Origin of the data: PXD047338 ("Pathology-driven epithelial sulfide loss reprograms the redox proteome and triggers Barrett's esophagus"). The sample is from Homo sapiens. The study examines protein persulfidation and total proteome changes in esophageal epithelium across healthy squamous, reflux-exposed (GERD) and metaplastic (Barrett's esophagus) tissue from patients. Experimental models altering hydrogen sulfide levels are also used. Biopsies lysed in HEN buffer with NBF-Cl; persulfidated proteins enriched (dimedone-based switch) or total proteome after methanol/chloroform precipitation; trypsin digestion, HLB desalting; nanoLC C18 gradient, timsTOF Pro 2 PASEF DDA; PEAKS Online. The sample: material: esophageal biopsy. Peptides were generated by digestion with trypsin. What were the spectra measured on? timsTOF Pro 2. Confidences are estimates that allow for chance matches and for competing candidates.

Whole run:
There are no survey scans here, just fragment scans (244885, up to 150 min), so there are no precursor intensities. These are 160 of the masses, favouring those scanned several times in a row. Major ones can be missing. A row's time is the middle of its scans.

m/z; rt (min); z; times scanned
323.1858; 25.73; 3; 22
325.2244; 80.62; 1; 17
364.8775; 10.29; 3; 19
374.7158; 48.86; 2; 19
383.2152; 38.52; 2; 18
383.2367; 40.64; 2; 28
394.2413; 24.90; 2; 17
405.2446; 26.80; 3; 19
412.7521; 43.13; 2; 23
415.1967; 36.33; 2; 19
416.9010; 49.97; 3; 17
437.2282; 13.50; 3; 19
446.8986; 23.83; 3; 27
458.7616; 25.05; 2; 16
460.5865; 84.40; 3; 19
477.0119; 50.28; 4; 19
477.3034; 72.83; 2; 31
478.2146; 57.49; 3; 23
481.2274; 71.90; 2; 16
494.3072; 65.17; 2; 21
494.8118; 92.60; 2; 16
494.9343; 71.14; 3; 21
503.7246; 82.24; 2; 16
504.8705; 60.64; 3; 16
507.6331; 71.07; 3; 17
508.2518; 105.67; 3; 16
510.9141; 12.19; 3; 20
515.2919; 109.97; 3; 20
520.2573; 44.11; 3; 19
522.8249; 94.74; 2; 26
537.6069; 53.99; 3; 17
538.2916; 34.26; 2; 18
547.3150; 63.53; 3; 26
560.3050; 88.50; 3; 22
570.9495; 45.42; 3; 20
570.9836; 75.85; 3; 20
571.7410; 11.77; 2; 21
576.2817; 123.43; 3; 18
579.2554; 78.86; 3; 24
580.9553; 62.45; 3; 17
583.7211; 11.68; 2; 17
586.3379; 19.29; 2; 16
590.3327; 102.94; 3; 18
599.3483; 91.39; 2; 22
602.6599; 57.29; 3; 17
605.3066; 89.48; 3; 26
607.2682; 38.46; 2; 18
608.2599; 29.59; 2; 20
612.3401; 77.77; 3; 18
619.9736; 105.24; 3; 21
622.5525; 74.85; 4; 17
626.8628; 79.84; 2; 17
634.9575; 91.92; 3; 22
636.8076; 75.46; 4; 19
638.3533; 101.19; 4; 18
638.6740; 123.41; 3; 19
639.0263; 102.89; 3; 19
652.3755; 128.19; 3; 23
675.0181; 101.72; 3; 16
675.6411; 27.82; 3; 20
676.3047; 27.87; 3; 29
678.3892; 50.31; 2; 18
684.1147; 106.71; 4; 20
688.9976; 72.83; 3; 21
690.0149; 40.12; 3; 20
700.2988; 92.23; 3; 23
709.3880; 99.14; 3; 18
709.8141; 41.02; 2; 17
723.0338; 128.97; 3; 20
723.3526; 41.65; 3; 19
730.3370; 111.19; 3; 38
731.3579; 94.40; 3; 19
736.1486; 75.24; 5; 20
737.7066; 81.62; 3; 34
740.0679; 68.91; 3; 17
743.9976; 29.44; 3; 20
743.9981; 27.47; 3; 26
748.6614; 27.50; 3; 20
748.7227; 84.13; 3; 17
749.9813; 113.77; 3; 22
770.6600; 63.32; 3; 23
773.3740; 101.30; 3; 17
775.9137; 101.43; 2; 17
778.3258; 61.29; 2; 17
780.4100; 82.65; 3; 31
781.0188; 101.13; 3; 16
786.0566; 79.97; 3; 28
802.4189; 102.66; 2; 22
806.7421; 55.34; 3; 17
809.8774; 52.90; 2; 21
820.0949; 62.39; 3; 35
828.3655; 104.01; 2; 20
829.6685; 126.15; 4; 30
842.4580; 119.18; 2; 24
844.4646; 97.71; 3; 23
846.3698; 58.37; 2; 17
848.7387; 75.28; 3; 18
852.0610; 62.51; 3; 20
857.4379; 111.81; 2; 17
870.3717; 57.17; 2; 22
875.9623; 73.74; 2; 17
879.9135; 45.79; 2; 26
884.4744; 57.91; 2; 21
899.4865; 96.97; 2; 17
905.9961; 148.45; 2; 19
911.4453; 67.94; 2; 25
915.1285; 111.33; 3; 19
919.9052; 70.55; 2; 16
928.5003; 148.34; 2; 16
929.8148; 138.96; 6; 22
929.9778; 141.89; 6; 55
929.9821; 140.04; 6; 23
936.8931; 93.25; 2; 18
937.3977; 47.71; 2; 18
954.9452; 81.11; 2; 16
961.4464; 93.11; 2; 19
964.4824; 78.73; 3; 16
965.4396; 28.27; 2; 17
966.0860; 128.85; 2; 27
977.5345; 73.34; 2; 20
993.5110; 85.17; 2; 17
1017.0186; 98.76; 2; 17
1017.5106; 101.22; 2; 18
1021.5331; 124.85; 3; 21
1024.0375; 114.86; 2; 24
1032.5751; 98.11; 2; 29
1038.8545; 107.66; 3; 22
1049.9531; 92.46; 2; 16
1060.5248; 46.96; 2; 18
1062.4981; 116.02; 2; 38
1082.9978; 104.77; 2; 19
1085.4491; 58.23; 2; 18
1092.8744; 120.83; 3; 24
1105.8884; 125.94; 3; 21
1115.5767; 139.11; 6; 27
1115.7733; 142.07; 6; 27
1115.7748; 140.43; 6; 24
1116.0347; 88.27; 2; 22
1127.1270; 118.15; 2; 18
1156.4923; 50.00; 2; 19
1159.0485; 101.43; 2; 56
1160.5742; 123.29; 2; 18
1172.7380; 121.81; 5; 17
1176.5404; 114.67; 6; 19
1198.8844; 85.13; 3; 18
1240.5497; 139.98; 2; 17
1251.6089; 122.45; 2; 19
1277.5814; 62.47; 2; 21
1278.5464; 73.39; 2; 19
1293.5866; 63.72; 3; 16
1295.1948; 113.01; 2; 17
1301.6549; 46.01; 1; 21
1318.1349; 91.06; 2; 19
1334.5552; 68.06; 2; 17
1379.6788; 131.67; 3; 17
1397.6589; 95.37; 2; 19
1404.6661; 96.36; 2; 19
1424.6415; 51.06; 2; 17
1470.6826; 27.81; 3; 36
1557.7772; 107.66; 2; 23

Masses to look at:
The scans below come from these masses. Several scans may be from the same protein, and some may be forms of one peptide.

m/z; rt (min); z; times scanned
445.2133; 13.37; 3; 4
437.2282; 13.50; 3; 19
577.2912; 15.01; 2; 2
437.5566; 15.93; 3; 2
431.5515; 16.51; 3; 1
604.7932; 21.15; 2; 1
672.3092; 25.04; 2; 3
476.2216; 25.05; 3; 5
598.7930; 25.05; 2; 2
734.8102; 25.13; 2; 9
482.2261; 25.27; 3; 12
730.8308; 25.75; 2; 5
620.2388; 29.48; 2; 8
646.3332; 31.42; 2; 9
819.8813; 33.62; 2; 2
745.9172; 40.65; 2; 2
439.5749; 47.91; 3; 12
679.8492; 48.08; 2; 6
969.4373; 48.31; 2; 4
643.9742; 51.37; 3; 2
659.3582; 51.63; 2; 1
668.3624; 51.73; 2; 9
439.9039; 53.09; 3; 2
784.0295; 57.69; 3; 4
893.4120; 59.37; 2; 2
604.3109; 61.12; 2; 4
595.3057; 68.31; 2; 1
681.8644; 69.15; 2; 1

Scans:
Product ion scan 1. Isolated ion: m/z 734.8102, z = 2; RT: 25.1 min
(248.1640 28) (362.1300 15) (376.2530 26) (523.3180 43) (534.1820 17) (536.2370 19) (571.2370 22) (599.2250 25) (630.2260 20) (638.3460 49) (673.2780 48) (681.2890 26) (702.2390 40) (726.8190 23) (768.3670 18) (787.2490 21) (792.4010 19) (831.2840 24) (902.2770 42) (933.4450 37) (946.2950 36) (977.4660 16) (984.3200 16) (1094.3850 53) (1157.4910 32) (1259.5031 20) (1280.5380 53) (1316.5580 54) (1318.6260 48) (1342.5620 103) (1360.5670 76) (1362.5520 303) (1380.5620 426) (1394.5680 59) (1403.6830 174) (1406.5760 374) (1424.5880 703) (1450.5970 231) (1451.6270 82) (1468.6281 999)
Possible identities:
1. TM(+15.99)QDSVEDFKTK plus an aluminium ion in place of three protons (+23.958 Da), site not determined - weak
Identified fragments: 638.35 [y5], 523.32 [y4], 946.30 [b8], 248.16 [y2], 376.25 [y3], 831.28 [b7], 977.47 [y8]

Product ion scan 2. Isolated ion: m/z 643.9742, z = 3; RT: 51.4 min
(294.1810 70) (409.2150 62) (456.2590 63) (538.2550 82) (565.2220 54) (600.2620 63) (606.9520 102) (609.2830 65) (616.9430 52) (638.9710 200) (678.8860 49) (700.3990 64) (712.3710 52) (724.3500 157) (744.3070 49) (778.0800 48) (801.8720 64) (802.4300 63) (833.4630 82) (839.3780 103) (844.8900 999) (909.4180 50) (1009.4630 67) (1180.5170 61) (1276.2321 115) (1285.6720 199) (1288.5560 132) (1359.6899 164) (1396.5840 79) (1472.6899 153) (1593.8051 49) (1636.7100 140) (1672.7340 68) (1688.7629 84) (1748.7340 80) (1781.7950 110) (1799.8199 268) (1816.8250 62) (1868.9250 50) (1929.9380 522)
Possible identities:
1. LQSELKTM(+31.99)QDSVEDFK - strong
Identified fragments: 844.89 [y14++], 1799.82 [y15-NH3], 724.35 [y6], 1472.69 [y12], 839.38 [y7], 1688.76 [y14], 538.26 [y4], 294.18 [y2], 1816.83 [y15]

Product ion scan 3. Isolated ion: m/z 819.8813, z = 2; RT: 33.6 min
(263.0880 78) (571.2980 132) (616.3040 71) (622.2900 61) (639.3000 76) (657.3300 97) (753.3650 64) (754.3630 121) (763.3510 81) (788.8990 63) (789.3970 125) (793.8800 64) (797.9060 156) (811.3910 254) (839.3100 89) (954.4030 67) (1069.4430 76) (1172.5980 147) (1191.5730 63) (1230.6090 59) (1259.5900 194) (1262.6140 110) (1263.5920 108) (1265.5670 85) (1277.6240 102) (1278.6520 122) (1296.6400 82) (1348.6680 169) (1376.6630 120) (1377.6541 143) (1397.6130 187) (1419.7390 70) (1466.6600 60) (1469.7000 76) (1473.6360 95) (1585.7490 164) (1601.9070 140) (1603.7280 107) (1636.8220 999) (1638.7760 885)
Possible identities:
1. LQSELKTM(+15.99)QDSVED - very strong
Identified fragments: 1259.59 [b11-H2O], 1397.61 [y12], 571.30 [b5], 1376.66 [b12], 1277.62 [b11], 839.31 [y7], 763.35 [y13++], 263.09 [y2], 639.30 [b11++], 753.37 [b13++]

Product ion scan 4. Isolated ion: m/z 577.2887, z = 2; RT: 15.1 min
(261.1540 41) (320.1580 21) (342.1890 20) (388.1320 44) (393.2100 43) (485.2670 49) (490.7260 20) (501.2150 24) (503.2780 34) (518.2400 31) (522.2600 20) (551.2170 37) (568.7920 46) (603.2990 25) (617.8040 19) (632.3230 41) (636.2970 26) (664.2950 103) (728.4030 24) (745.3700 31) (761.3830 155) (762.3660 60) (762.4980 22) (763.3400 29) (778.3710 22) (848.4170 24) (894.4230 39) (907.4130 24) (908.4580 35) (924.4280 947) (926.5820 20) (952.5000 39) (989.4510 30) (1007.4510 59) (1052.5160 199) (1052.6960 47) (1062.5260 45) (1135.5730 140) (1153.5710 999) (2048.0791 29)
Possible identities:
1. TKYEEEINK - very strong
Identified fragments: 1153.57 [prec], 924.43 [y7], 1052.52 [y8], 1007.45 [b8], 485.27 [y4-H2O], 388.13 [internal-EEE], 393.21 [b3], 261.15 [y2], 632.32 [y5], 503.28 [y4], 518.24 [y8-NH3++], 989.45 [b8-H2O], 907.41 [y7-NH3], 501.22 [internal-EEEI], 522.26 [b4]

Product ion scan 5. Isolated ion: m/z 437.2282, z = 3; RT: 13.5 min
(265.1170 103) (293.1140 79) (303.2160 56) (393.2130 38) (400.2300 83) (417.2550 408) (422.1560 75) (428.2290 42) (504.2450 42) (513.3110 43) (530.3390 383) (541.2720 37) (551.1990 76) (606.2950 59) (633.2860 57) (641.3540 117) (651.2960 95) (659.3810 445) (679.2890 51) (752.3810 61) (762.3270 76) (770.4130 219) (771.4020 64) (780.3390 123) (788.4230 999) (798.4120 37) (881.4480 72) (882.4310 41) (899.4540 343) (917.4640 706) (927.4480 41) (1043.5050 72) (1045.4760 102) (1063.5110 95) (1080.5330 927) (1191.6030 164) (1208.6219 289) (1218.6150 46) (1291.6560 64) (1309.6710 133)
Relative to scan 4, this peptide measures about 156.10 Da heavier. The peaks in common include that scan's b3. Moved by the same mass: that scan's y2 to 417.26 (y3 here), y4 to 659.38 (y5 here), y5 to 788.42 (y6 here), y7 to 1080.53 (y8 here), y8 to 1208.62 (y9 here).
Possible identities:
1. TKYEEEINKR - very strong
Identified fragments: 788.42 [y6], 1080.53 [y8], 917.46 [y7], 659.38 [y5], 417.26 [y3], 530.34 [y4], 899.45 [y7-H2O], 1208.62 [y9], 770.41 [y6-H2O], 1191.60 [y9-NH3], 1309.67 [prec], 780.34 [b6], 265.12 [internal-YE-CO], 1063.51 [y8-NH3], 651.30 [b5], 400.23 [y3-NH3], 293.11 [internal-YE], 762.33 [b6-H2O], 551.20 [internal-YEEE], 422.16 [internal-YEE], 771.40 [y6-NH3], 633.29 [b5-H2O], 303.22 [y2], 513.31 [y4-NH3], 393.21 [b3]

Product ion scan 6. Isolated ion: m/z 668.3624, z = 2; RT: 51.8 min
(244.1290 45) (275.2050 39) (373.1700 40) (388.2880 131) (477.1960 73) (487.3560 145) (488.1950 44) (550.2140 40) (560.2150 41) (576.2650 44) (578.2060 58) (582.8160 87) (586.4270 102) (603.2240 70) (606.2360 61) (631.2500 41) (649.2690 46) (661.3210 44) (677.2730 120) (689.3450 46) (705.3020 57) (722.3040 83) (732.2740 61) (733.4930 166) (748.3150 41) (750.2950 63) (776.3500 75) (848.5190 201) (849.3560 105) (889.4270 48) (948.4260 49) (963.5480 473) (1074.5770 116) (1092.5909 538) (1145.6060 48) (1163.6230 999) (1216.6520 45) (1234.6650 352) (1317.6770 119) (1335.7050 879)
Possible identities:
1. TAAEN(+0.98)DFVVLKK - very strong
Identified fragments: 1163.62 [y10], 1335.71 [prec], 1092.59 [y9], 963.55 [y8], 1234.67 [y11], 848.52 [y7], 733.49 [y6], 487.36 [y4], 388.29 [y3], 1074.58 [y9-H2O], 849.36 [b8], 586.43 [y5], 477.20 [internal-N(+0.98)DFV], 603.22 [b6], 750.30 [b7], 732.27 [b7-H2O], 948.43 [b9], 1145.61 [y10-H2O], 1216.65 [y11-H2O], 244.13 [b3], 488.20 [b5], 373.17 [b4], 275.21 [y2]

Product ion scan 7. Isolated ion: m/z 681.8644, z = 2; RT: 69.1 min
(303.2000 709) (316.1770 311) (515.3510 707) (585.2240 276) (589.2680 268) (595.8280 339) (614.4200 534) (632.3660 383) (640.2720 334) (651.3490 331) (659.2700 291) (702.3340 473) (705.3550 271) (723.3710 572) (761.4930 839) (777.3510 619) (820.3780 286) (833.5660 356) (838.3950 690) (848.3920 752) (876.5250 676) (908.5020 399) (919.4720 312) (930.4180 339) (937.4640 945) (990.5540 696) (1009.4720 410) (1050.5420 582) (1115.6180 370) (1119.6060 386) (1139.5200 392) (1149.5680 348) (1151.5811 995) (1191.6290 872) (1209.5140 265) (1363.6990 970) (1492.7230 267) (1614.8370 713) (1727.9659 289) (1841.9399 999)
Possible identities:
1. TAAENDFVVLK(+27.99)K - weak
2. TAAENDFVVLKK(+27.99) - weak
The doubt is over which residue is modified.
Identified fragments (first sequence): 761.49 [y6], 848.39 [b8], 303.20 [y2], 515.35 [y4], 990.55 [y8], 876.53 [y7], 614.42 [y5], 1119.61 [y9], 930.42 [b9-NH3], 595.83 [y10++], 585.22 [b6-NH3]

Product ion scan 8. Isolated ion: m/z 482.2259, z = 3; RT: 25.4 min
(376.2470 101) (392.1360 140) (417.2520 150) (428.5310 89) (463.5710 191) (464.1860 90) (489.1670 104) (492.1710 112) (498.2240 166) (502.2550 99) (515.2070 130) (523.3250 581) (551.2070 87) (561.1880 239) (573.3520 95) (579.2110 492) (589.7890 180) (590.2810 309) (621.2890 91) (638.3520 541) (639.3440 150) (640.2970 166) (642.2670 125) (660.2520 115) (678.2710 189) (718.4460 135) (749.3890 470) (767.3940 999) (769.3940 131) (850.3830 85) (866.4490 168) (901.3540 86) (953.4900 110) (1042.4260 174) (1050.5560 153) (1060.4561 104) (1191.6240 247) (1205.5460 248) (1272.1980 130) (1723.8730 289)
Possible identities:
1. TM(+15.99)QDSVEDFKTK - strong
Identified fragments: 767.39 [y6], 523.33 [y4], 638.35 [y5], 579.21 [b5], 749.39 [y6-H2O], 590.28 [y10-NH3++], 561.19 [b5-H2O], 678.27 [b6], 589.79 [y10-H2O++], 866.45 [y7], 515.21 [b5-CH4SO], 492.17 [b4], 953.49 [y8]

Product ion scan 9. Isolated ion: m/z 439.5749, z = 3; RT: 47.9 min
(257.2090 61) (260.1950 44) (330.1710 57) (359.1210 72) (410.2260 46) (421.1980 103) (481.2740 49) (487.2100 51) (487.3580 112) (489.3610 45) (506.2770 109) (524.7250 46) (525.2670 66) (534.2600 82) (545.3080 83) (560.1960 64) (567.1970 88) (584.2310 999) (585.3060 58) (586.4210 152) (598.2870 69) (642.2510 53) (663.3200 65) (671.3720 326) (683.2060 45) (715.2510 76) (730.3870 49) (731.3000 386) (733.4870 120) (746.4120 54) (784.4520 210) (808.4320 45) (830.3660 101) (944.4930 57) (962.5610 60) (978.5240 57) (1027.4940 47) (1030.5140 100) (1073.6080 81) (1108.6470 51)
Possible identities:
1. TAAE(-18.01)NDFVVLKK - very weak
2. T(-18.01)AAENDFVVLKK - very weak
The doubt is over which residue is modified.
Identified fragments (first sequence): 584.23 [b6], 731.30 [b7], 586.42 [y5], 733.49 [y6], 487.36 [y4], 830.37 [b8], 567.20 [b6-NH3], 1073.61 [y9], 962.56 [y8]

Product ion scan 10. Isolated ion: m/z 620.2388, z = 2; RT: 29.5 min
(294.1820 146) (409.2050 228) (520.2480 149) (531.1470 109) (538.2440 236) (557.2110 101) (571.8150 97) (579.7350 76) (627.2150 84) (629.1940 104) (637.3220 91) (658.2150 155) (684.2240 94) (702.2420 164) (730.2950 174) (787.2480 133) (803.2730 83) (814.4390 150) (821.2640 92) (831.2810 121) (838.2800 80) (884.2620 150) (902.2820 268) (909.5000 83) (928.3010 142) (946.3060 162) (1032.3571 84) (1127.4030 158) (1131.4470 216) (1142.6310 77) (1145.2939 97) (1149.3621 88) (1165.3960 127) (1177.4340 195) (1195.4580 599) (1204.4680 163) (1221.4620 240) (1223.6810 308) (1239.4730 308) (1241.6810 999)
Possible identities:
1. TM(+15.99)QDSVEDFK with an aluminium ion in place of three protons (+23.958 Da); the site is not settled - very weak
Identified fragments: 1239.47 [prec], 538.24 [y4], 409.21 [y3], 702.24 [b6], 946.31 [b8], 520.25 [y4-H2O], 294.18 [y2], 928.30 [b8-H2O], 831.28 [b7], 684.22 [b6-H2O], 637.32 [y5]

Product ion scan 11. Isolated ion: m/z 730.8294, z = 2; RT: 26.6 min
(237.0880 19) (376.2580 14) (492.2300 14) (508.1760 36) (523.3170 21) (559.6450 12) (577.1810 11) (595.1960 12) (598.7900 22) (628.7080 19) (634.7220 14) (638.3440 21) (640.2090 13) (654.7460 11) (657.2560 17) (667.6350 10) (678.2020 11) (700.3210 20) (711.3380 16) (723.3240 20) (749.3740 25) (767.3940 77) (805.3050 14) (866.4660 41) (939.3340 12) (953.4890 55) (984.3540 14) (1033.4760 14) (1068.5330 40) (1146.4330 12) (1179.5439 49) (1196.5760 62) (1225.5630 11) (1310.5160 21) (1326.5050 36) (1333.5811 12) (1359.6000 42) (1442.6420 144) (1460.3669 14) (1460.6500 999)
Against scan 8, the neutral mass is about 15.99 Da heavier. Recurring here: scan 8's y4, y5, y6, y7 and y8. Moved by the same mass: scan 8's b5 to 595.20.
Possible identities:
1. TM(+31.99)QDSVEDFKTK - strong
Identified fragments: 1460.65 [prec], 767.39 [y6], 1196.58 [y10], 953.49 [y8], 1179.54 [y10-NH3], 1359.60 [y11], 866.47 [y7], 1068.53 [y9], 508.18 [b4], 749.37 [y6-H2O], 598.79 [y10++], 523.32 [y4], 638.34 [y5], 237.09 [a2], 376.26 [y3], 805.31 [b7-H2O], 595.20 [b5], 577.18 [b5-H2O]

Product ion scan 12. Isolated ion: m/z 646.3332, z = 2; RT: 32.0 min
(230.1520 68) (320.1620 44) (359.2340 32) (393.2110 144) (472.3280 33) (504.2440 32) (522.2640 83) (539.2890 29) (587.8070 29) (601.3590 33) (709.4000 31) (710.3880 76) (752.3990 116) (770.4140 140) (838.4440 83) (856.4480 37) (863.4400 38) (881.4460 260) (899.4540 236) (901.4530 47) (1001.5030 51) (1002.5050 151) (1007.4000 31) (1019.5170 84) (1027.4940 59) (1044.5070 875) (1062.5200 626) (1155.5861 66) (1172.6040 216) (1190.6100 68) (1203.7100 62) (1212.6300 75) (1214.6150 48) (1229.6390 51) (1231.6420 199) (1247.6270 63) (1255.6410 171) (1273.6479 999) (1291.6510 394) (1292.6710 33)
Possible identities:
1. TKYEE(-18.01)EINKR - very weak
2. TKYEEE(-18.01)INKR - very weak
The doubt is over which residue is modified.
Identified fragments (first sequence): 1044.51 [y8-H2O], 1062.52 [y8], 881.45 [y7-H2O], 899.45 [y7], 1172.60 [y9-H2O], 393.21 [b3], 770.41 [y6], 752.40 [y6-H2O], 522.26 [b4], 1190.61 [y9], 230.15 [b2], 504.24 [b4-H2O]

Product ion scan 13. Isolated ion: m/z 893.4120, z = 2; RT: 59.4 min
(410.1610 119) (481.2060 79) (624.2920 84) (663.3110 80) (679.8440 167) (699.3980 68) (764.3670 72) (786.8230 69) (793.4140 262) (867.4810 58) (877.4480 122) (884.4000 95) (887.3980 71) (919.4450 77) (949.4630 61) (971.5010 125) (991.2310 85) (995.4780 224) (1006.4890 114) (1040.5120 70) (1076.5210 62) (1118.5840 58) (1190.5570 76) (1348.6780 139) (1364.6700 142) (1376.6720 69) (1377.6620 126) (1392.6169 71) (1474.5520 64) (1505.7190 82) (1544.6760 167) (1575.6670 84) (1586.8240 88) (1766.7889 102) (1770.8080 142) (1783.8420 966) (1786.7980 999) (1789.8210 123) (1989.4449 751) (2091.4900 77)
Possible identities:
1. LQSELKTM(+15.99)QDSVEDF - moderate
Identified fragments: 1544.68 [y13], 679.84 [b12-H2O++], 1348.68 [a12], 410.16 [y3], 884.40 [prec-H2O++], 1505.72 [b13], 1190.56 [b10], 1376.67 [b12], 699.40 [b6]

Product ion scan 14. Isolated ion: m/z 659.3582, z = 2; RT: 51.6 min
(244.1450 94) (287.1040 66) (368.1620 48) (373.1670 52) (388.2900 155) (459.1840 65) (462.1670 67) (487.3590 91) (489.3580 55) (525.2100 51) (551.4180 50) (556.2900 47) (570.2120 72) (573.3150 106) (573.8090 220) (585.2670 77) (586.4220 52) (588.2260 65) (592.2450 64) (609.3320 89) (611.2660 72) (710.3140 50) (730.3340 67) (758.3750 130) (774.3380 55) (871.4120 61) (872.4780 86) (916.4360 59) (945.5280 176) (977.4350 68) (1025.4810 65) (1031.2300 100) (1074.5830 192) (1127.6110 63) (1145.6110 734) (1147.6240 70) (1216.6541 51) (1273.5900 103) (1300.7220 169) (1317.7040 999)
Compared with scan 6, this peptide measures about 18.01 Da lighter. Shared peaks include that scan's b4, y3, y4 and y5. Moved by the same mass: that scan's y8 to 945.53, y9 to 1074.58, y10 to 1145.61, y11 to 1216.65.
Possible identities:
1. TAAEN(-17.03)DFVVLKK - moderate
Identified fragments: 1317.70 [prec], 1145.61 [y10], 1074.58 [y9], 945.53 [y8], 388.29 [y3], 573.32 [y10++], 487.36 [y4], 459.18 [internal-N(-17.03)DFV], 1025.48 [b10-H2O], 1127.61 [y10-H2O], 373.17 [b4], 586.42 [y5], 1216.65 [y11]

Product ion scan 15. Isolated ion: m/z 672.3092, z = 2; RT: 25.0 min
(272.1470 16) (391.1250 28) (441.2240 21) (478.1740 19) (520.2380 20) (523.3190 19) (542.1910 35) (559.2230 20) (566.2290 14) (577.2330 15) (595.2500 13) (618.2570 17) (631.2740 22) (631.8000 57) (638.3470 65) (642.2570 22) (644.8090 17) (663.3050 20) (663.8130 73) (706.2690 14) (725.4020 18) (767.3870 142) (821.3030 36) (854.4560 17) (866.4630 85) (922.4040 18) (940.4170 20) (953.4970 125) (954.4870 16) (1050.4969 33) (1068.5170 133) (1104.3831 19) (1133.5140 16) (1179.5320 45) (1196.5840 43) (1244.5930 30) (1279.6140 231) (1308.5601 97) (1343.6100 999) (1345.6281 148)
Relative to scan 8, this peptide measures about 101.05 Da lighter. Shared peaks include that scan's y4, y5, y6, y7 and y8. Moved by the same mass: scan 8's b4 to 391.13 (b3 here), b6 to 577.23 (b5 here).
Possible identities:
1. M(+15.99)QDSVEDFKTK - very strong
Identified fragments: 1343.61 [prec], 767.39 [y6], 1068.52 [y9], 953.50 [y8], 866.46 [y7], 638.35 [y5], 1179.53 [y10-NH3], 1196.58 [y10], 821.30 [b7], 1050.50 [y9-H2O], 391.13 [b3], 559.22 [b5-H2O], 520.24 [internal-EDFK], 663.31 [prec-H2O++], 523.32 [y4], 1133.51 [b10-CH4SO], 577.23 [b5], 706.27 [b6]

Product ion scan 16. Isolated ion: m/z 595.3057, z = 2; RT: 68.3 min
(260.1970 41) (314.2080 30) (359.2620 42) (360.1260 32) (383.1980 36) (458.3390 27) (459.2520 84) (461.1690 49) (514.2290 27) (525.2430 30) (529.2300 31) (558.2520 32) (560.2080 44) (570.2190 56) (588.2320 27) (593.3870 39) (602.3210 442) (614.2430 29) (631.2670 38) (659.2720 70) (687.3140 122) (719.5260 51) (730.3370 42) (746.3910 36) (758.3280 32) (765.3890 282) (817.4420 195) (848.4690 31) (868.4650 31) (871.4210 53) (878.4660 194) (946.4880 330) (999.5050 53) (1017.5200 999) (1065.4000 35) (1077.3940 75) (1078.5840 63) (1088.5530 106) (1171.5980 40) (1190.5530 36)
Compared with scan 6, the neutral mass is about 146.11 Da lighter. Moved by the same mass: scan 6's y8 to 817.44 (y7 here), y9 to 946.49 (y8 here), y10 to 1017.52 (y9 here), y11 to 1088.55 (y10 here).
Possible identities:
1. TAAEN(-17.03)DFVVLK - moderate
Identified fragments: 1017.52 [y9], 946.49 [y8], 817.44 [y7], 1088.55 [y10], 999.51 [y9-H2O], 359.26 [y3], 260.20 [y2], 458.34 [y4]

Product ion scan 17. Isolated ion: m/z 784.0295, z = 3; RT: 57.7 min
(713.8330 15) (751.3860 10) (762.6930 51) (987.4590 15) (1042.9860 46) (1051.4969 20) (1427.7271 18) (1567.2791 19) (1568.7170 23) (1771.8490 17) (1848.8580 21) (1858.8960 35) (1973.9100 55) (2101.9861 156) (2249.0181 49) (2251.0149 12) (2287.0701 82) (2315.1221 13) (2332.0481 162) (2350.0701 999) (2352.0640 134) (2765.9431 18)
Possible identities:
1. TM(+15.99)QDSVEDFKTKYEEEINK - strong
Identified fragments: 2350.07 [prec], 2101.99 [y17], 1973.91 [y16], 762.69 [prec-CH4SO+++], 2249.02 [y18], 1042.99 [y17-NH3++], 1858.90 [y15], 1051.50 [y17++], 1771.85 [y14], 713.83 [b12++], 987.46 [y16++]

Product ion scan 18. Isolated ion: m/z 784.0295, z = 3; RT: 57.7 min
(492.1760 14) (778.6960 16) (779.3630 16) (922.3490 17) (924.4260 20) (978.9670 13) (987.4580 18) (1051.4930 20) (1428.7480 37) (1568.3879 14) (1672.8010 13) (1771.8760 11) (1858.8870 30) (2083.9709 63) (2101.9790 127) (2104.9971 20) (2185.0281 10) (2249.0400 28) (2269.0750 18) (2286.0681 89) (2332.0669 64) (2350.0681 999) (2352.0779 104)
Same precursor as scan 17 and at about the same time. The peaks in common include scan 17's y14, y15, y16++, y17, y17++ and y18.
Possible identities:
1. TM(+15.99)QDSVEDFKTKYEEEINK - strong
Identified fragments: 2350.07 [prec], 2101.98 [y17], 2083.97 [y17-H2O], 1428.75 [y11], 1858.89 [y15], 2249.04 [y18], 1051.49 [y17++], 924.43 [y7], 987.46 [y16++], 922.35 [b8], 492.18 [b4], 1672.80 [y13], 978.97 [y16-NH3++], 1771.88 [y14], 2185.03 [y18-CH4SO]

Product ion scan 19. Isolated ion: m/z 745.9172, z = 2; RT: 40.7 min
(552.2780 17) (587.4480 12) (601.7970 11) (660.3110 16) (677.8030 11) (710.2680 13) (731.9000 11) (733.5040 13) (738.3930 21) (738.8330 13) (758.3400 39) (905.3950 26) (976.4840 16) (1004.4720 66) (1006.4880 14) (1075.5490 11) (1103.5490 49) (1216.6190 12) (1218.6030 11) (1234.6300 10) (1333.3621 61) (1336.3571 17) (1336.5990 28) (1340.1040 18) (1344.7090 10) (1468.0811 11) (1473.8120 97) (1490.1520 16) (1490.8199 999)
Relative to scan 6, the neutral mass is about 155.11 Da heavier. The peaks in common include that scan's y6. Moved by the same mass: that scan's b6 to 758.34 (b7 here), b7 to 905.40 (b8 here), b8 to 1004.47 (b9 here), b9 to 1103.55 (b10 here).
Possible identities:
1. RTAAENDFVVLKK - strong
Identified fragments: 1490.82 [prec], 1004.47 [b9], 1103.55 [b10], 758.34 [b7], 905.40 [b8], 552.28 [b10++], 976.48 [a9], 733.50 [y6], 1216.62 [b11], 1075.55 [a10], 1344.71 [b12]

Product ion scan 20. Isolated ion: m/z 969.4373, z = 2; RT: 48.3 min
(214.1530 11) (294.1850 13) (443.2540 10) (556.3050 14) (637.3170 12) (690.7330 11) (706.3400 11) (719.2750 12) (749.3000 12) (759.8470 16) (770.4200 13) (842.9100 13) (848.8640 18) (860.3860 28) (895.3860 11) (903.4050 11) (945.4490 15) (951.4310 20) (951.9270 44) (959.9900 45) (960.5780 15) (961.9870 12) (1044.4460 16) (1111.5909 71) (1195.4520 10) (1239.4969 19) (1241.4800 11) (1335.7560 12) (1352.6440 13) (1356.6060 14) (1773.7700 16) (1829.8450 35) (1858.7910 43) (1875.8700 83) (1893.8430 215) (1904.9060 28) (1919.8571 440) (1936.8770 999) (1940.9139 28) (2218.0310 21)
Possible identities:
1. LQSELKTM(+15.99)QDSVEDFK and an aluminium ion in place of three protons (+23.958 Da), position not fixed by the fragments - weak
Identified fragments: 1239.50 [y10], 848.86 [y14++], 1773.77 [b15-H2O], 294.19 [y2], 637.32 [y5], 706.34 [y6-H2O], 214.15 [a2]

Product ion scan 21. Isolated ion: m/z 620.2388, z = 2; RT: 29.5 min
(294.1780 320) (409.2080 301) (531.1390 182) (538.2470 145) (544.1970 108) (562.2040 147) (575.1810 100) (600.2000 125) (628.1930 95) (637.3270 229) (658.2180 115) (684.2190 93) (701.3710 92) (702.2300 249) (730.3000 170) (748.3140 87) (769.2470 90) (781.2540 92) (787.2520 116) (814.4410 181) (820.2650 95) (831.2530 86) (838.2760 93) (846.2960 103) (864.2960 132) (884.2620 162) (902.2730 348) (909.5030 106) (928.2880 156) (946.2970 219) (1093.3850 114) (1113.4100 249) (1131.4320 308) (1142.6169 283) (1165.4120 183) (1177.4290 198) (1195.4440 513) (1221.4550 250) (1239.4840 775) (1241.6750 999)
Possible identities:
1. TM(+15.99)QDSVEDFK plus an aluminium ion in place of three protons (+23.958 Da), site not determined - strong
Identified fragments: 294.18 [y2], 409.21 [y3], 702.23 [b6], 637.33 [y5], 946.30 [b8], 928.29 [b8-H2O], 538.25 [y4], 1093.39 [b9], 846.30 [y7-NH3], 684.22 [b6-H2O]

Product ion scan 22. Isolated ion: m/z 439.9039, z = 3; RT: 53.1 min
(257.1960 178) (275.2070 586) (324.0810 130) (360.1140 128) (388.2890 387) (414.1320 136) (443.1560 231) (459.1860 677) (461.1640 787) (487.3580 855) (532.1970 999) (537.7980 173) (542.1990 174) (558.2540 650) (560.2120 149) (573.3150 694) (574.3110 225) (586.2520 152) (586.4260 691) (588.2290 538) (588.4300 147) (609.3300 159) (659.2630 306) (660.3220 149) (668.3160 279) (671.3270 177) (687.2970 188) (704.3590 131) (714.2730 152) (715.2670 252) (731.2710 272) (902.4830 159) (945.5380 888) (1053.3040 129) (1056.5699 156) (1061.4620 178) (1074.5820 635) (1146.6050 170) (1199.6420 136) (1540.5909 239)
Against scan 6, the neutral mass is about 18.02 Da lighter. Recurring here: scan 6's y2, y3, y4 and y5. Shifted by that mass: scan 6's y8 to 945.54, y9 to 1074.58.
Possible identities:
1. TAAEN(-17.03)DFVVLKK - moderate
Identified fragments: 945.54 [y8], 487.36 [y4], 573.32 [y10++], 586.43 [y5], 459.19 [internal-N(-17.03)DFV], 1074.58 [y9], 275.21 [y2], 388.29 [y3], 257.20 [y2-H2O], 537.80 [y9++], 1056.57 [y9-H2O], 714.27 [b7-H2O], 1199.64 [y11-NH3]

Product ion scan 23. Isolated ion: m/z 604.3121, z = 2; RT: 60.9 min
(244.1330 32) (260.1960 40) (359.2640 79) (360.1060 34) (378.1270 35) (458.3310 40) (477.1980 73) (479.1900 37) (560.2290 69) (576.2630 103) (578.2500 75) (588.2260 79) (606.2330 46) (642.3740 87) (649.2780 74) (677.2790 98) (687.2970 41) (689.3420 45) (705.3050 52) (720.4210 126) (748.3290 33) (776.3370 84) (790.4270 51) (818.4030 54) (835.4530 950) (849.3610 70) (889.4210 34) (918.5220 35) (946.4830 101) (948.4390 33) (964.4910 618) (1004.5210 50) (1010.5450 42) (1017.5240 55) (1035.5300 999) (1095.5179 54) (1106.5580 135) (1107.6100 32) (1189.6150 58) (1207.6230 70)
Compared with scan 6, the neutral mass is about 128.10 Da lighter. Shared peaks include scan 6's b3, b8 and b9. Moved by the same mass: that scan's y4 to 359.26 (y3 here), y5 to 458.33 (y4 here), y7 to 720.42 (y6 here), y8 to 835.45 (y7 here), y9 to 964.49 (y8 here).
Possible identities:
1. TAAEN(+0.98)DFVVLK - very strong
Identified fragments: 1035.53 [y9], 835.45 [y7], 964.49 [y8], 1106.56 [y10], 720.42 [y6], 946.48 [y8-H2O], 359.26 [y3], 477.20 [internal-N(+0.98)DFV], 1207.62 [prec], 849.36 [b8], 1017.52 [y9-H2O], 458.33 [y4], 260.20 [y2], 378.13 [internal-N(+0.98)DF], 948.44 [b9], 244.13 [b3]

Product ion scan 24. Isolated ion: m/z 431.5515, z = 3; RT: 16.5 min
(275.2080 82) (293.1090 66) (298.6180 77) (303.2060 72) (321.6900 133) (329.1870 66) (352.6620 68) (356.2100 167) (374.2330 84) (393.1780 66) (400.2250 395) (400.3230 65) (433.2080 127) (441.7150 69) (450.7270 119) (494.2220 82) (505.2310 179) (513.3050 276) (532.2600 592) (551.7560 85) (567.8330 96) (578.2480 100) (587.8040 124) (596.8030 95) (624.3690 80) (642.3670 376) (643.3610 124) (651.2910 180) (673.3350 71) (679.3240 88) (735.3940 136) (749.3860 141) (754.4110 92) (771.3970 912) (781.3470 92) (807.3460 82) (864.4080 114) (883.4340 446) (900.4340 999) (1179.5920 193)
Relative to scan 5, the neutral mass is about 17.03 Da lighter. The peaks in common include scan 5's b5. Moved by the same mass: scan 5's y3 to 400.23, y4 to 513.31, y6 to 771.40, y7 to 900.43.
Possible identities:
1. TKYEEEIN(-17.03)KR - moderate
Identified fragments: 900.43 [y7], 771.40 [y6], 532.26 [y8++], 400.23 [y3], 642.37 [y5], 513.31 [y4], 651.29 [b5], 505.23 [b4-NH3], 450.73 [y7++], 303.21 [y2], 441.72 [y7-H2O++], 293.11 [internal-YE]

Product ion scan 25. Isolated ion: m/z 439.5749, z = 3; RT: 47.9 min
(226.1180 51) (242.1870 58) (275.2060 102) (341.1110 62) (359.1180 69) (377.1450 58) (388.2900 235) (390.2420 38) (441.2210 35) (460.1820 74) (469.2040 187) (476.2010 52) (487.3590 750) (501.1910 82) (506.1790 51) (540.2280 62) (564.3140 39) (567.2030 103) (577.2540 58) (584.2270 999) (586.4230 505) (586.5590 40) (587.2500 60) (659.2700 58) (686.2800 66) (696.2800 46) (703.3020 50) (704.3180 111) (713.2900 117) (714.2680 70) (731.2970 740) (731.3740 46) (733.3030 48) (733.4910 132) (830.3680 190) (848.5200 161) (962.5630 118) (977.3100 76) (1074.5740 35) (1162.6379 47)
Against scan 6, the neutral mass is about 19.01 Da lighter. Recurring here: that scan's y2, y3, y4, y5, y6 and y7. Moved by the same mass: scan 6's b6 to 584.23, b7 to 731.30, b8 to 830.37.
Possible identities:
1. T(-18.01)AAENDFVVLKK - moderate
2. TAAE(-18.01)NDFVVLKK - very weak
The doubt is over which residue is modified.
Identified fragments (first sequence): 584.23 [b6], 487.36 [y4], 731.30 [b7], 586.42 [y5], 388.29 [y3], 830.37 [b8], 469.20 [b5], 848.52 [y7], 733.49 [y6], 962.56 [y8], 713.29 [b7-H2O], 567.20 [b6-NH3], 275.21 [y2], 714.27 [b7-NH3], 359.12 [internal-END], 377.15 [internal-NDF], 242.19 [internal-LK], 226.12 [b3], 703.30 [a7], 1162.64 [y10], 1074.57 [y9-NH3]

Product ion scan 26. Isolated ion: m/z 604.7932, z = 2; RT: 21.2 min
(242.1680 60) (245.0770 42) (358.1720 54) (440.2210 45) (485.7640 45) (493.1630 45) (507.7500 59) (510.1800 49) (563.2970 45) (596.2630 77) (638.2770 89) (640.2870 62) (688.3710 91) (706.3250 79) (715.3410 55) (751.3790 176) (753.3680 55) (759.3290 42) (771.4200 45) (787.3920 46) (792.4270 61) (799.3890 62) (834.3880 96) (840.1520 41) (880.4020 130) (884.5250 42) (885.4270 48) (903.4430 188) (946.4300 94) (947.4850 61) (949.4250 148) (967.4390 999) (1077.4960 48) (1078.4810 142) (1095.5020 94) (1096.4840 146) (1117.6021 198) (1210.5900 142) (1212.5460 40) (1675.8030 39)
Compared with scan 2, this peptide measures about 721.33 Da lighter. Shifted by that mass: scan 2's y12 to 751.38 (y6 here), y14 to 967.44 (y8 here), y15 to 1095.50 (y9 here).
Possible identities:
1. LQSELKTM(+15.99)QD - very strong
Identified fragments: 967.44 [y8], 903.44 [y8-CH4SO], 751.38 [y6], 949.43 [y8-H2O], 1078.48 [y9-NH3], 880.40 [y7], 1095.50 [y9], 638.28 [y5], 947.49 [b8], 510.18 [y4], 1077.50 [y9-H2O], 440.22 [b4-H2O], 493.16 [y4-NH3], 245.08 [y2-NH3]

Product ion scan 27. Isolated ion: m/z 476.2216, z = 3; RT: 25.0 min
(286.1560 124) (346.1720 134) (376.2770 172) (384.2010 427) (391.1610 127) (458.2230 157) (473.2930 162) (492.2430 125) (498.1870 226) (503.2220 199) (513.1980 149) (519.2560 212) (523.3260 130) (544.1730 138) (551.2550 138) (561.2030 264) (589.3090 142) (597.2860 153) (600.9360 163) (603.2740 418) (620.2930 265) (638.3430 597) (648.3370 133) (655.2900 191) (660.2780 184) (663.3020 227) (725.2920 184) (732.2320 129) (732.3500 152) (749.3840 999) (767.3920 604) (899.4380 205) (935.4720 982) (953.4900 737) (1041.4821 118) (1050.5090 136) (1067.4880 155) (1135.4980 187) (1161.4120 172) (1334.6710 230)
Against scan 8, the neutral mass is about 18.01 Da lighter. The peaks in common include that scan's y4, y5, y6 and y8. Shifted by that mass: scan 8's b5 to 561.20.
Possible identities:
1. TM(+15.99)QD(-18.01)SVEDFKTK - moderate
2. TM(+15.99)QDS(-18.01)VEDFKTK - very weak
The doubt is over which residue is modified.
Identified fragments (first sequence): 749.38 [y6-H2O], 935.47 [y8-H2O], 953.49 [y8], 767.39 [y6], 638.34 [y5], 384.20 [y6++], 561.20 [b5], 663.30 [y11++], 660.28 [b6], 544.17 [b5-NH3], 1050.51 [y9], 523.33 [y4], 492.24 [internal-DFKT]

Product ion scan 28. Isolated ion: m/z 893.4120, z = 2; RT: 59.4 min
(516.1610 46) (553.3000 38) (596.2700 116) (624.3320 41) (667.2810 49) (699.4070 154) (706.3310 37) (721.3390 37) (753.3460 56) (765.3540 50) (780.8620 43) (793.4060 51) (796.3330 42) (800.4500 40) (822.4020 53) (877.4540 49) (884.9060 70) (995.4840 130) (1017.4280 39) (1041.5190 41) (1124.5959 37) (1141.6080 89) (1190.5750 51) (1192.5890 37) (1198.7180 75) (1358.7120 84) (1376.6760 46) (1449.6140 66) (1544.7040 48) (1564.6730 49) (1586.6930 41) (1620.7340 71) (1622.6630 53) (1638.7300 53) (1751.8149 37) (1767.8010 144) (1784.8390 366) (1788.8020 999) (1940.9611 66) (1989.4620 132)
Possible identities:
1. LQSELKTM(+15.99)QDSVEDF - strong
Identified fragments: 699.41 [b6], 1620.73 [b14], 884.91 [prec-NH3++], 1190.58 [b10], 1544.70 [y13], 1376.68 [b12], 800.45 [b7], 553.30 [b5-H2O]

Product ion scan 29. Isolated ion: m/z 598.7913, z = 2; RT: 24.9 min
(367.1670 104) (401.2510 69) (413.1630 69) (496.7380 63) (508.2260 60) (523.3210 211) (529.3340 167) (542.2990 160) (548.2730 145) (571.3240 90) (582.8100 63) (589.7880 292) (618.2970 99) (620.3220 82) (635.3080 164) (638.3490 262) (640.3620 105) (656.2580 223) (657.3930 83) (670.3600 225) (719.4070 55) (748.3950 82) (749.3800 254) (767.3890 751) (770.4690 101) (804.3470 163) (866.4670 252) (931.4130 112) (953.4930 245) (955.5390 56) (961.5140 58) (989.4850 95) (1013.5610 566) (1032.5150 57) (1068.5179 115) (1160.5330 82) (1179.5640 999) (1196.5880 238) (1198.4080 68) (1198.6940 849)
Compared with scan 15, the neutral mass is about 147.04 Da lighter. Recurring here: scan 15's y4, y5, y6, y7, y8 and y9.
Possible identities:
1. QDSVEDFKTK - very strong
Identified fragments: 767.39 [y6], 589.79 [prec-H2O++], 638.35 [y5], 749.38 [y6-H2O], 866.47 [y7], 953.49 [y8], 656.26 [b6-H2O], 523.32 [y4], 1068.52 [y9], 931.41 [b8-H2O], 413.16 [b4-NH3]

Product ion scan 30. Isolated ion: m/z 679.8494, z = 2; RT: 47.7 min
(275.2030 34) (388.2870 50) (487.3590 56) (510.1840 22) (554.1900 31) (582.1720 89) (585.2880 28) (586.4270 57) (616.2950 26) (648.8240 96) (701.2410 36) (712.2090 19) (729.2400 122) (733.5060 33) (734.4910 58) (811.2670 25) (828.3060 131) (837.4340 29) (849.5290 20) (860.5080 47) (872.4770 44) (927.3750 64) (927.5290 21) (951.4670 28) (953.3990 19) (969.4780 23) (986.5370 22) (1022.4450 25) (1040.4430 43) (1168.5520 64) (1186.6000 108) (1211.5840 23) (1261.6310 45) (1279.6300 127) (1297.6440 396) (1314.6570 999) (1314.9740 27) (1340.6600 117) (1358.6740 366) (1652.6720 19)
Possible identities:
1. TAAENDFVVLKK and an aluminium ion in place of three protons (+23.958 Da), position not fixed by the fragments - weak
Identified fragments: 1186.60 [y10], 586.43 [y5], 487.36 [y4], 388.29 [y3], 872.48 [y7], 275.20 [y2], 733.51 [y6], 585.29 [y10-NH3++], 986.54 [y8], 953.40 [b9-H2O]

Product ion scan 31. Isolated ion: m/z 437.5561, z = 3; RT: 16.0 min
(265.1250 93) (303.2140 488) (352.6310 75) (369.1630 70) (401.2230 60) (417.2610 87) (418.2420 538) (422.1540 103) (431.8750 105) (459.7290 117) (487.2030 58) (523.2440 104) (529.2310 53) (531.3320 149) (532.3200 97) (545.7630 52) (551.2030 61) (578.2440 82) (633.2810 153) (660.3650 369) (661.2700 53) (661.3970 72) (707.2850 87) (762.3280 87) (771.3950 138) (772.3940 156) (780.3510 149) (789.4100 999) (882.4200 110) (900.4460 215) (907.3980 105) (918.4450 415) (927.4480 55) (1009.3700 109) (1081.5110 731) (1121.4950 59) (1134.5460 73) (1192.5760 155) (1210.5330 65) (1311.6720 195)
Against scan 5, the neutral mass is about 0.98 Da heavier. Shared peaks include that scan's b6 and y2. Moved by the same mass: scan 5's y3 to 418.24, y4 to 531.33, y5 to 660.37, y6 to 789.41, y7 to 918.45.
Possible identities:
1. TKYEEEIN(+0.98)KR - very strong
Identified fragments: 789.41 [y6], 1081.51 [y8], 418.24 [y3], 303.21 [y2], 918.45 [y7], 660.37 [y5], 900.45 [y7-H2O], 772.39 [y6-NH3], 1192.58 [y9-NH3], 633.28 [b5-H2O], 531.33 [y4], 780.35 [b6], 771.40 [y6-H2O], 459.73 [y7++], 431.88 [prec-NH3+++], 422.15 [internal-YEE], 762.33 [b6-H2O], 487.20 [internal-EEIN(+0.98)]

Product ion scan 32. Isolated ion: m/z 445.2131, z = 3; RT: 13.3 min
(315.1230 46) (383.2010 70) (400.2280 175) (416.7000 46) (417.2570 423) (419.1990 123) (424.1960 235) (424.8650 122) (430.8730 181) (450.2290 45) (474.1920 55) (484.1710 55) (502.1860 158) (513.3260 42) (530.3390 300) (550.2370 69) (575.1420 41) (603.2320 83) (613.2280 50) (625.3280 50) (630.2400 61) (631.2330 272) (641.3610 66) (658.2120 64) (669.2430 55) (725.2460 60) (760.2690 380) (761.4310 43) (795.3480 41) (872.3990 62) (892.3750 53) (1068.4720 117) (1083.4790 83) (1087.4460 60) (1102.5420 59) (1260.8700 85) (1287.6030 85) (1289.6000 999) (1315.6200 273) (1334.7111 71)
Possible identities:
1. TKYEEEINKR with an aluminium ion in place of three protons (+23.958 Da) (unlocalised) - weak
Identified fragments: 417.26 [y3], 530.34 [y4], 400.23 [y3-NH3], 641.36 [y5-H2O], 1087.45 [y8-NH3]

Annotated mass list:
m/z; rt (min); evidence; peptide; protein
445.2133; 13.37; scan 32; TKYEEEINKR with an aluminium ion in place of three protons (+23.958 Da) (unlocalised) (only a guess); KRT4 (or a close relative), a contaminant, if the peptide is right
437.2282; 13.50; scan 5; TKYEEEINKR; KRT4 (or a close relative), a contaminant
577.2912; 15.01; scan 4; TKYEEEINK; KRT4 (or a close relative), a contaminant
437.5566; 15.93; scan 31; TKYEEEIN(+0.98)KR; KRT4 (or a close relative), a contaminant
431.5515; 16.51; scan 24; TKYEEEIN(-17.03)KR (uncertain); KRT4 (or a close relative), a contaminant, if the peptide is right
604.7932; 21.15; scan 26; LQSELKTM(+15.99)QD; KRT4 (or a close relative), a contaminant
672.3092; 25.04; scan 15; M(+15.99)QDSVEDFKTK; KRT4 (or a close relative), a contaminant
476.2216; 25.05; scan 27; TM(+15.99)QD(-18.01)SVEDFKTK (site uncertain); KRT4 (or a close relative), a contaminant
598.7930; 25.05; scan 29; QDSVEDFKTK; KRT4 (or a close relative), a contaminant
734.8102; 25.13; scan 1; TM(+15.99)QDSVEDFKTK with an aluminium ion in place of three protons (+23.958 Da) (unlocalised) (only a guess); KRT4 (or a close relative), a contaminant, if the peptide is right
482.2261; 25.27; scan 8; TM(+15.99)QDSVEDFKTK; KRT4 (or a close relative), a contaminant
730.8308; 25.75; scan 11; TM(+31.99)QDSVEDFKTK; KRT4 (or a close relative), a contaminant
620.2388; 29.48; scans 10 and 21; TM(+15.99)QDSVEDFK plus an aluminium ion in place of three protons (+23.958 Da), site not determined; KRT4 (or a close relative), a contaminant
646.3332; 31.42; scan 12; TKYEE(-18.01)EINKR (only a guess); KRT4 (or a close relative), a contaminant, if the peptide is right
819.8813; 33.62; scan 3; LQSELKTM(+15.99)QDSVED; KRT4 (or a close relative), a contaminant
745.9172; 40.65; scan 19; RTAAENDFVVLKK; KRT4 (or a close relative), a contaminant
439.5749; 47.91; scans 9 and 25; T(-18.01)AAENDFVVLKK (site uncertain); KRT4 (or a close relative), a contaminant
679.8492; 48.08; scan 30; TAAENDFVVLKK, carrying an aluminium ion in place of three protons (+23.958 Da) at an undetermined site (only a guess); KRT4 (or a close relative), a contaminant, if the peptide is right
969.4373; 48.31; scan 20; LQSELKTM(+15.99)QDSVEDFK plus an aluminium ion in place of three protons (+23.958 Da), site not determined (only a guess); KRT4 (or a close relative), a contaminant, if the peptide is right
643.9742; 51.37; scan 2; LQSELKTM(+31.99)QDSVEDFK; KRT4 (or a close relative), a contaminant
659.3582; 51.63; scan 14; TAAEN(-17.03)DFVVLKK (uncertain); KRT4 (or a close relative), a contaminant, if the peptide is right
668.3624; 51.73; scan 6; TAAEN(+0.98)DFVVLKK; KRT4 (or a close relative), a contaminant
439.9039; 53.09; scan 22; TAAEN(-17.03)DFVVLKK (uncertain); KRT4 (or a close relative), a contaminant, if the peptide is right
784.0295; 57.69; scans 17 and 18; TM(+15.99)QDSVEDFKTKYEEEINK; KRT4 (or a close relative), a contaminant
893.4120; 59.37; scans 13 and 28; LQSELKTM(+15.99)QDSVEDF; KRT4 (or a close relative), a contaminant
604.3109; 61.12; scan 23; TAAEN(+0.98)DFVVLK; KRT4 (or a close relative), a contaminant
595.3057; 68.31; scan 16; TAAEN(-17.03)DFVVLK (uncertain); KRT4 (or a close relative), a contaminant, if the peptide is right
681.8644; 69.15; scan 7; TAAENDFVVLK(+27.99)K (site uncertain); KRT4 (or a close relative), a contaminant

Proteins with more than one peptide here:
- Scans 2, 3, 4, 5, 6, 7, 8, 11, 15, 17, 18, 19, 21, 23, 25, 26, 27, 28, 29 and 31: 14 peptides of Keratin, type II cytoskeletal 4 (KRT4, P19013), a common contaminant. These scans cover residues 209-246 of its 520 residues. Scans 1, 9, 10, 12, 13, 14, 16, 20, 22, 24, 30 and 32 may belong here too.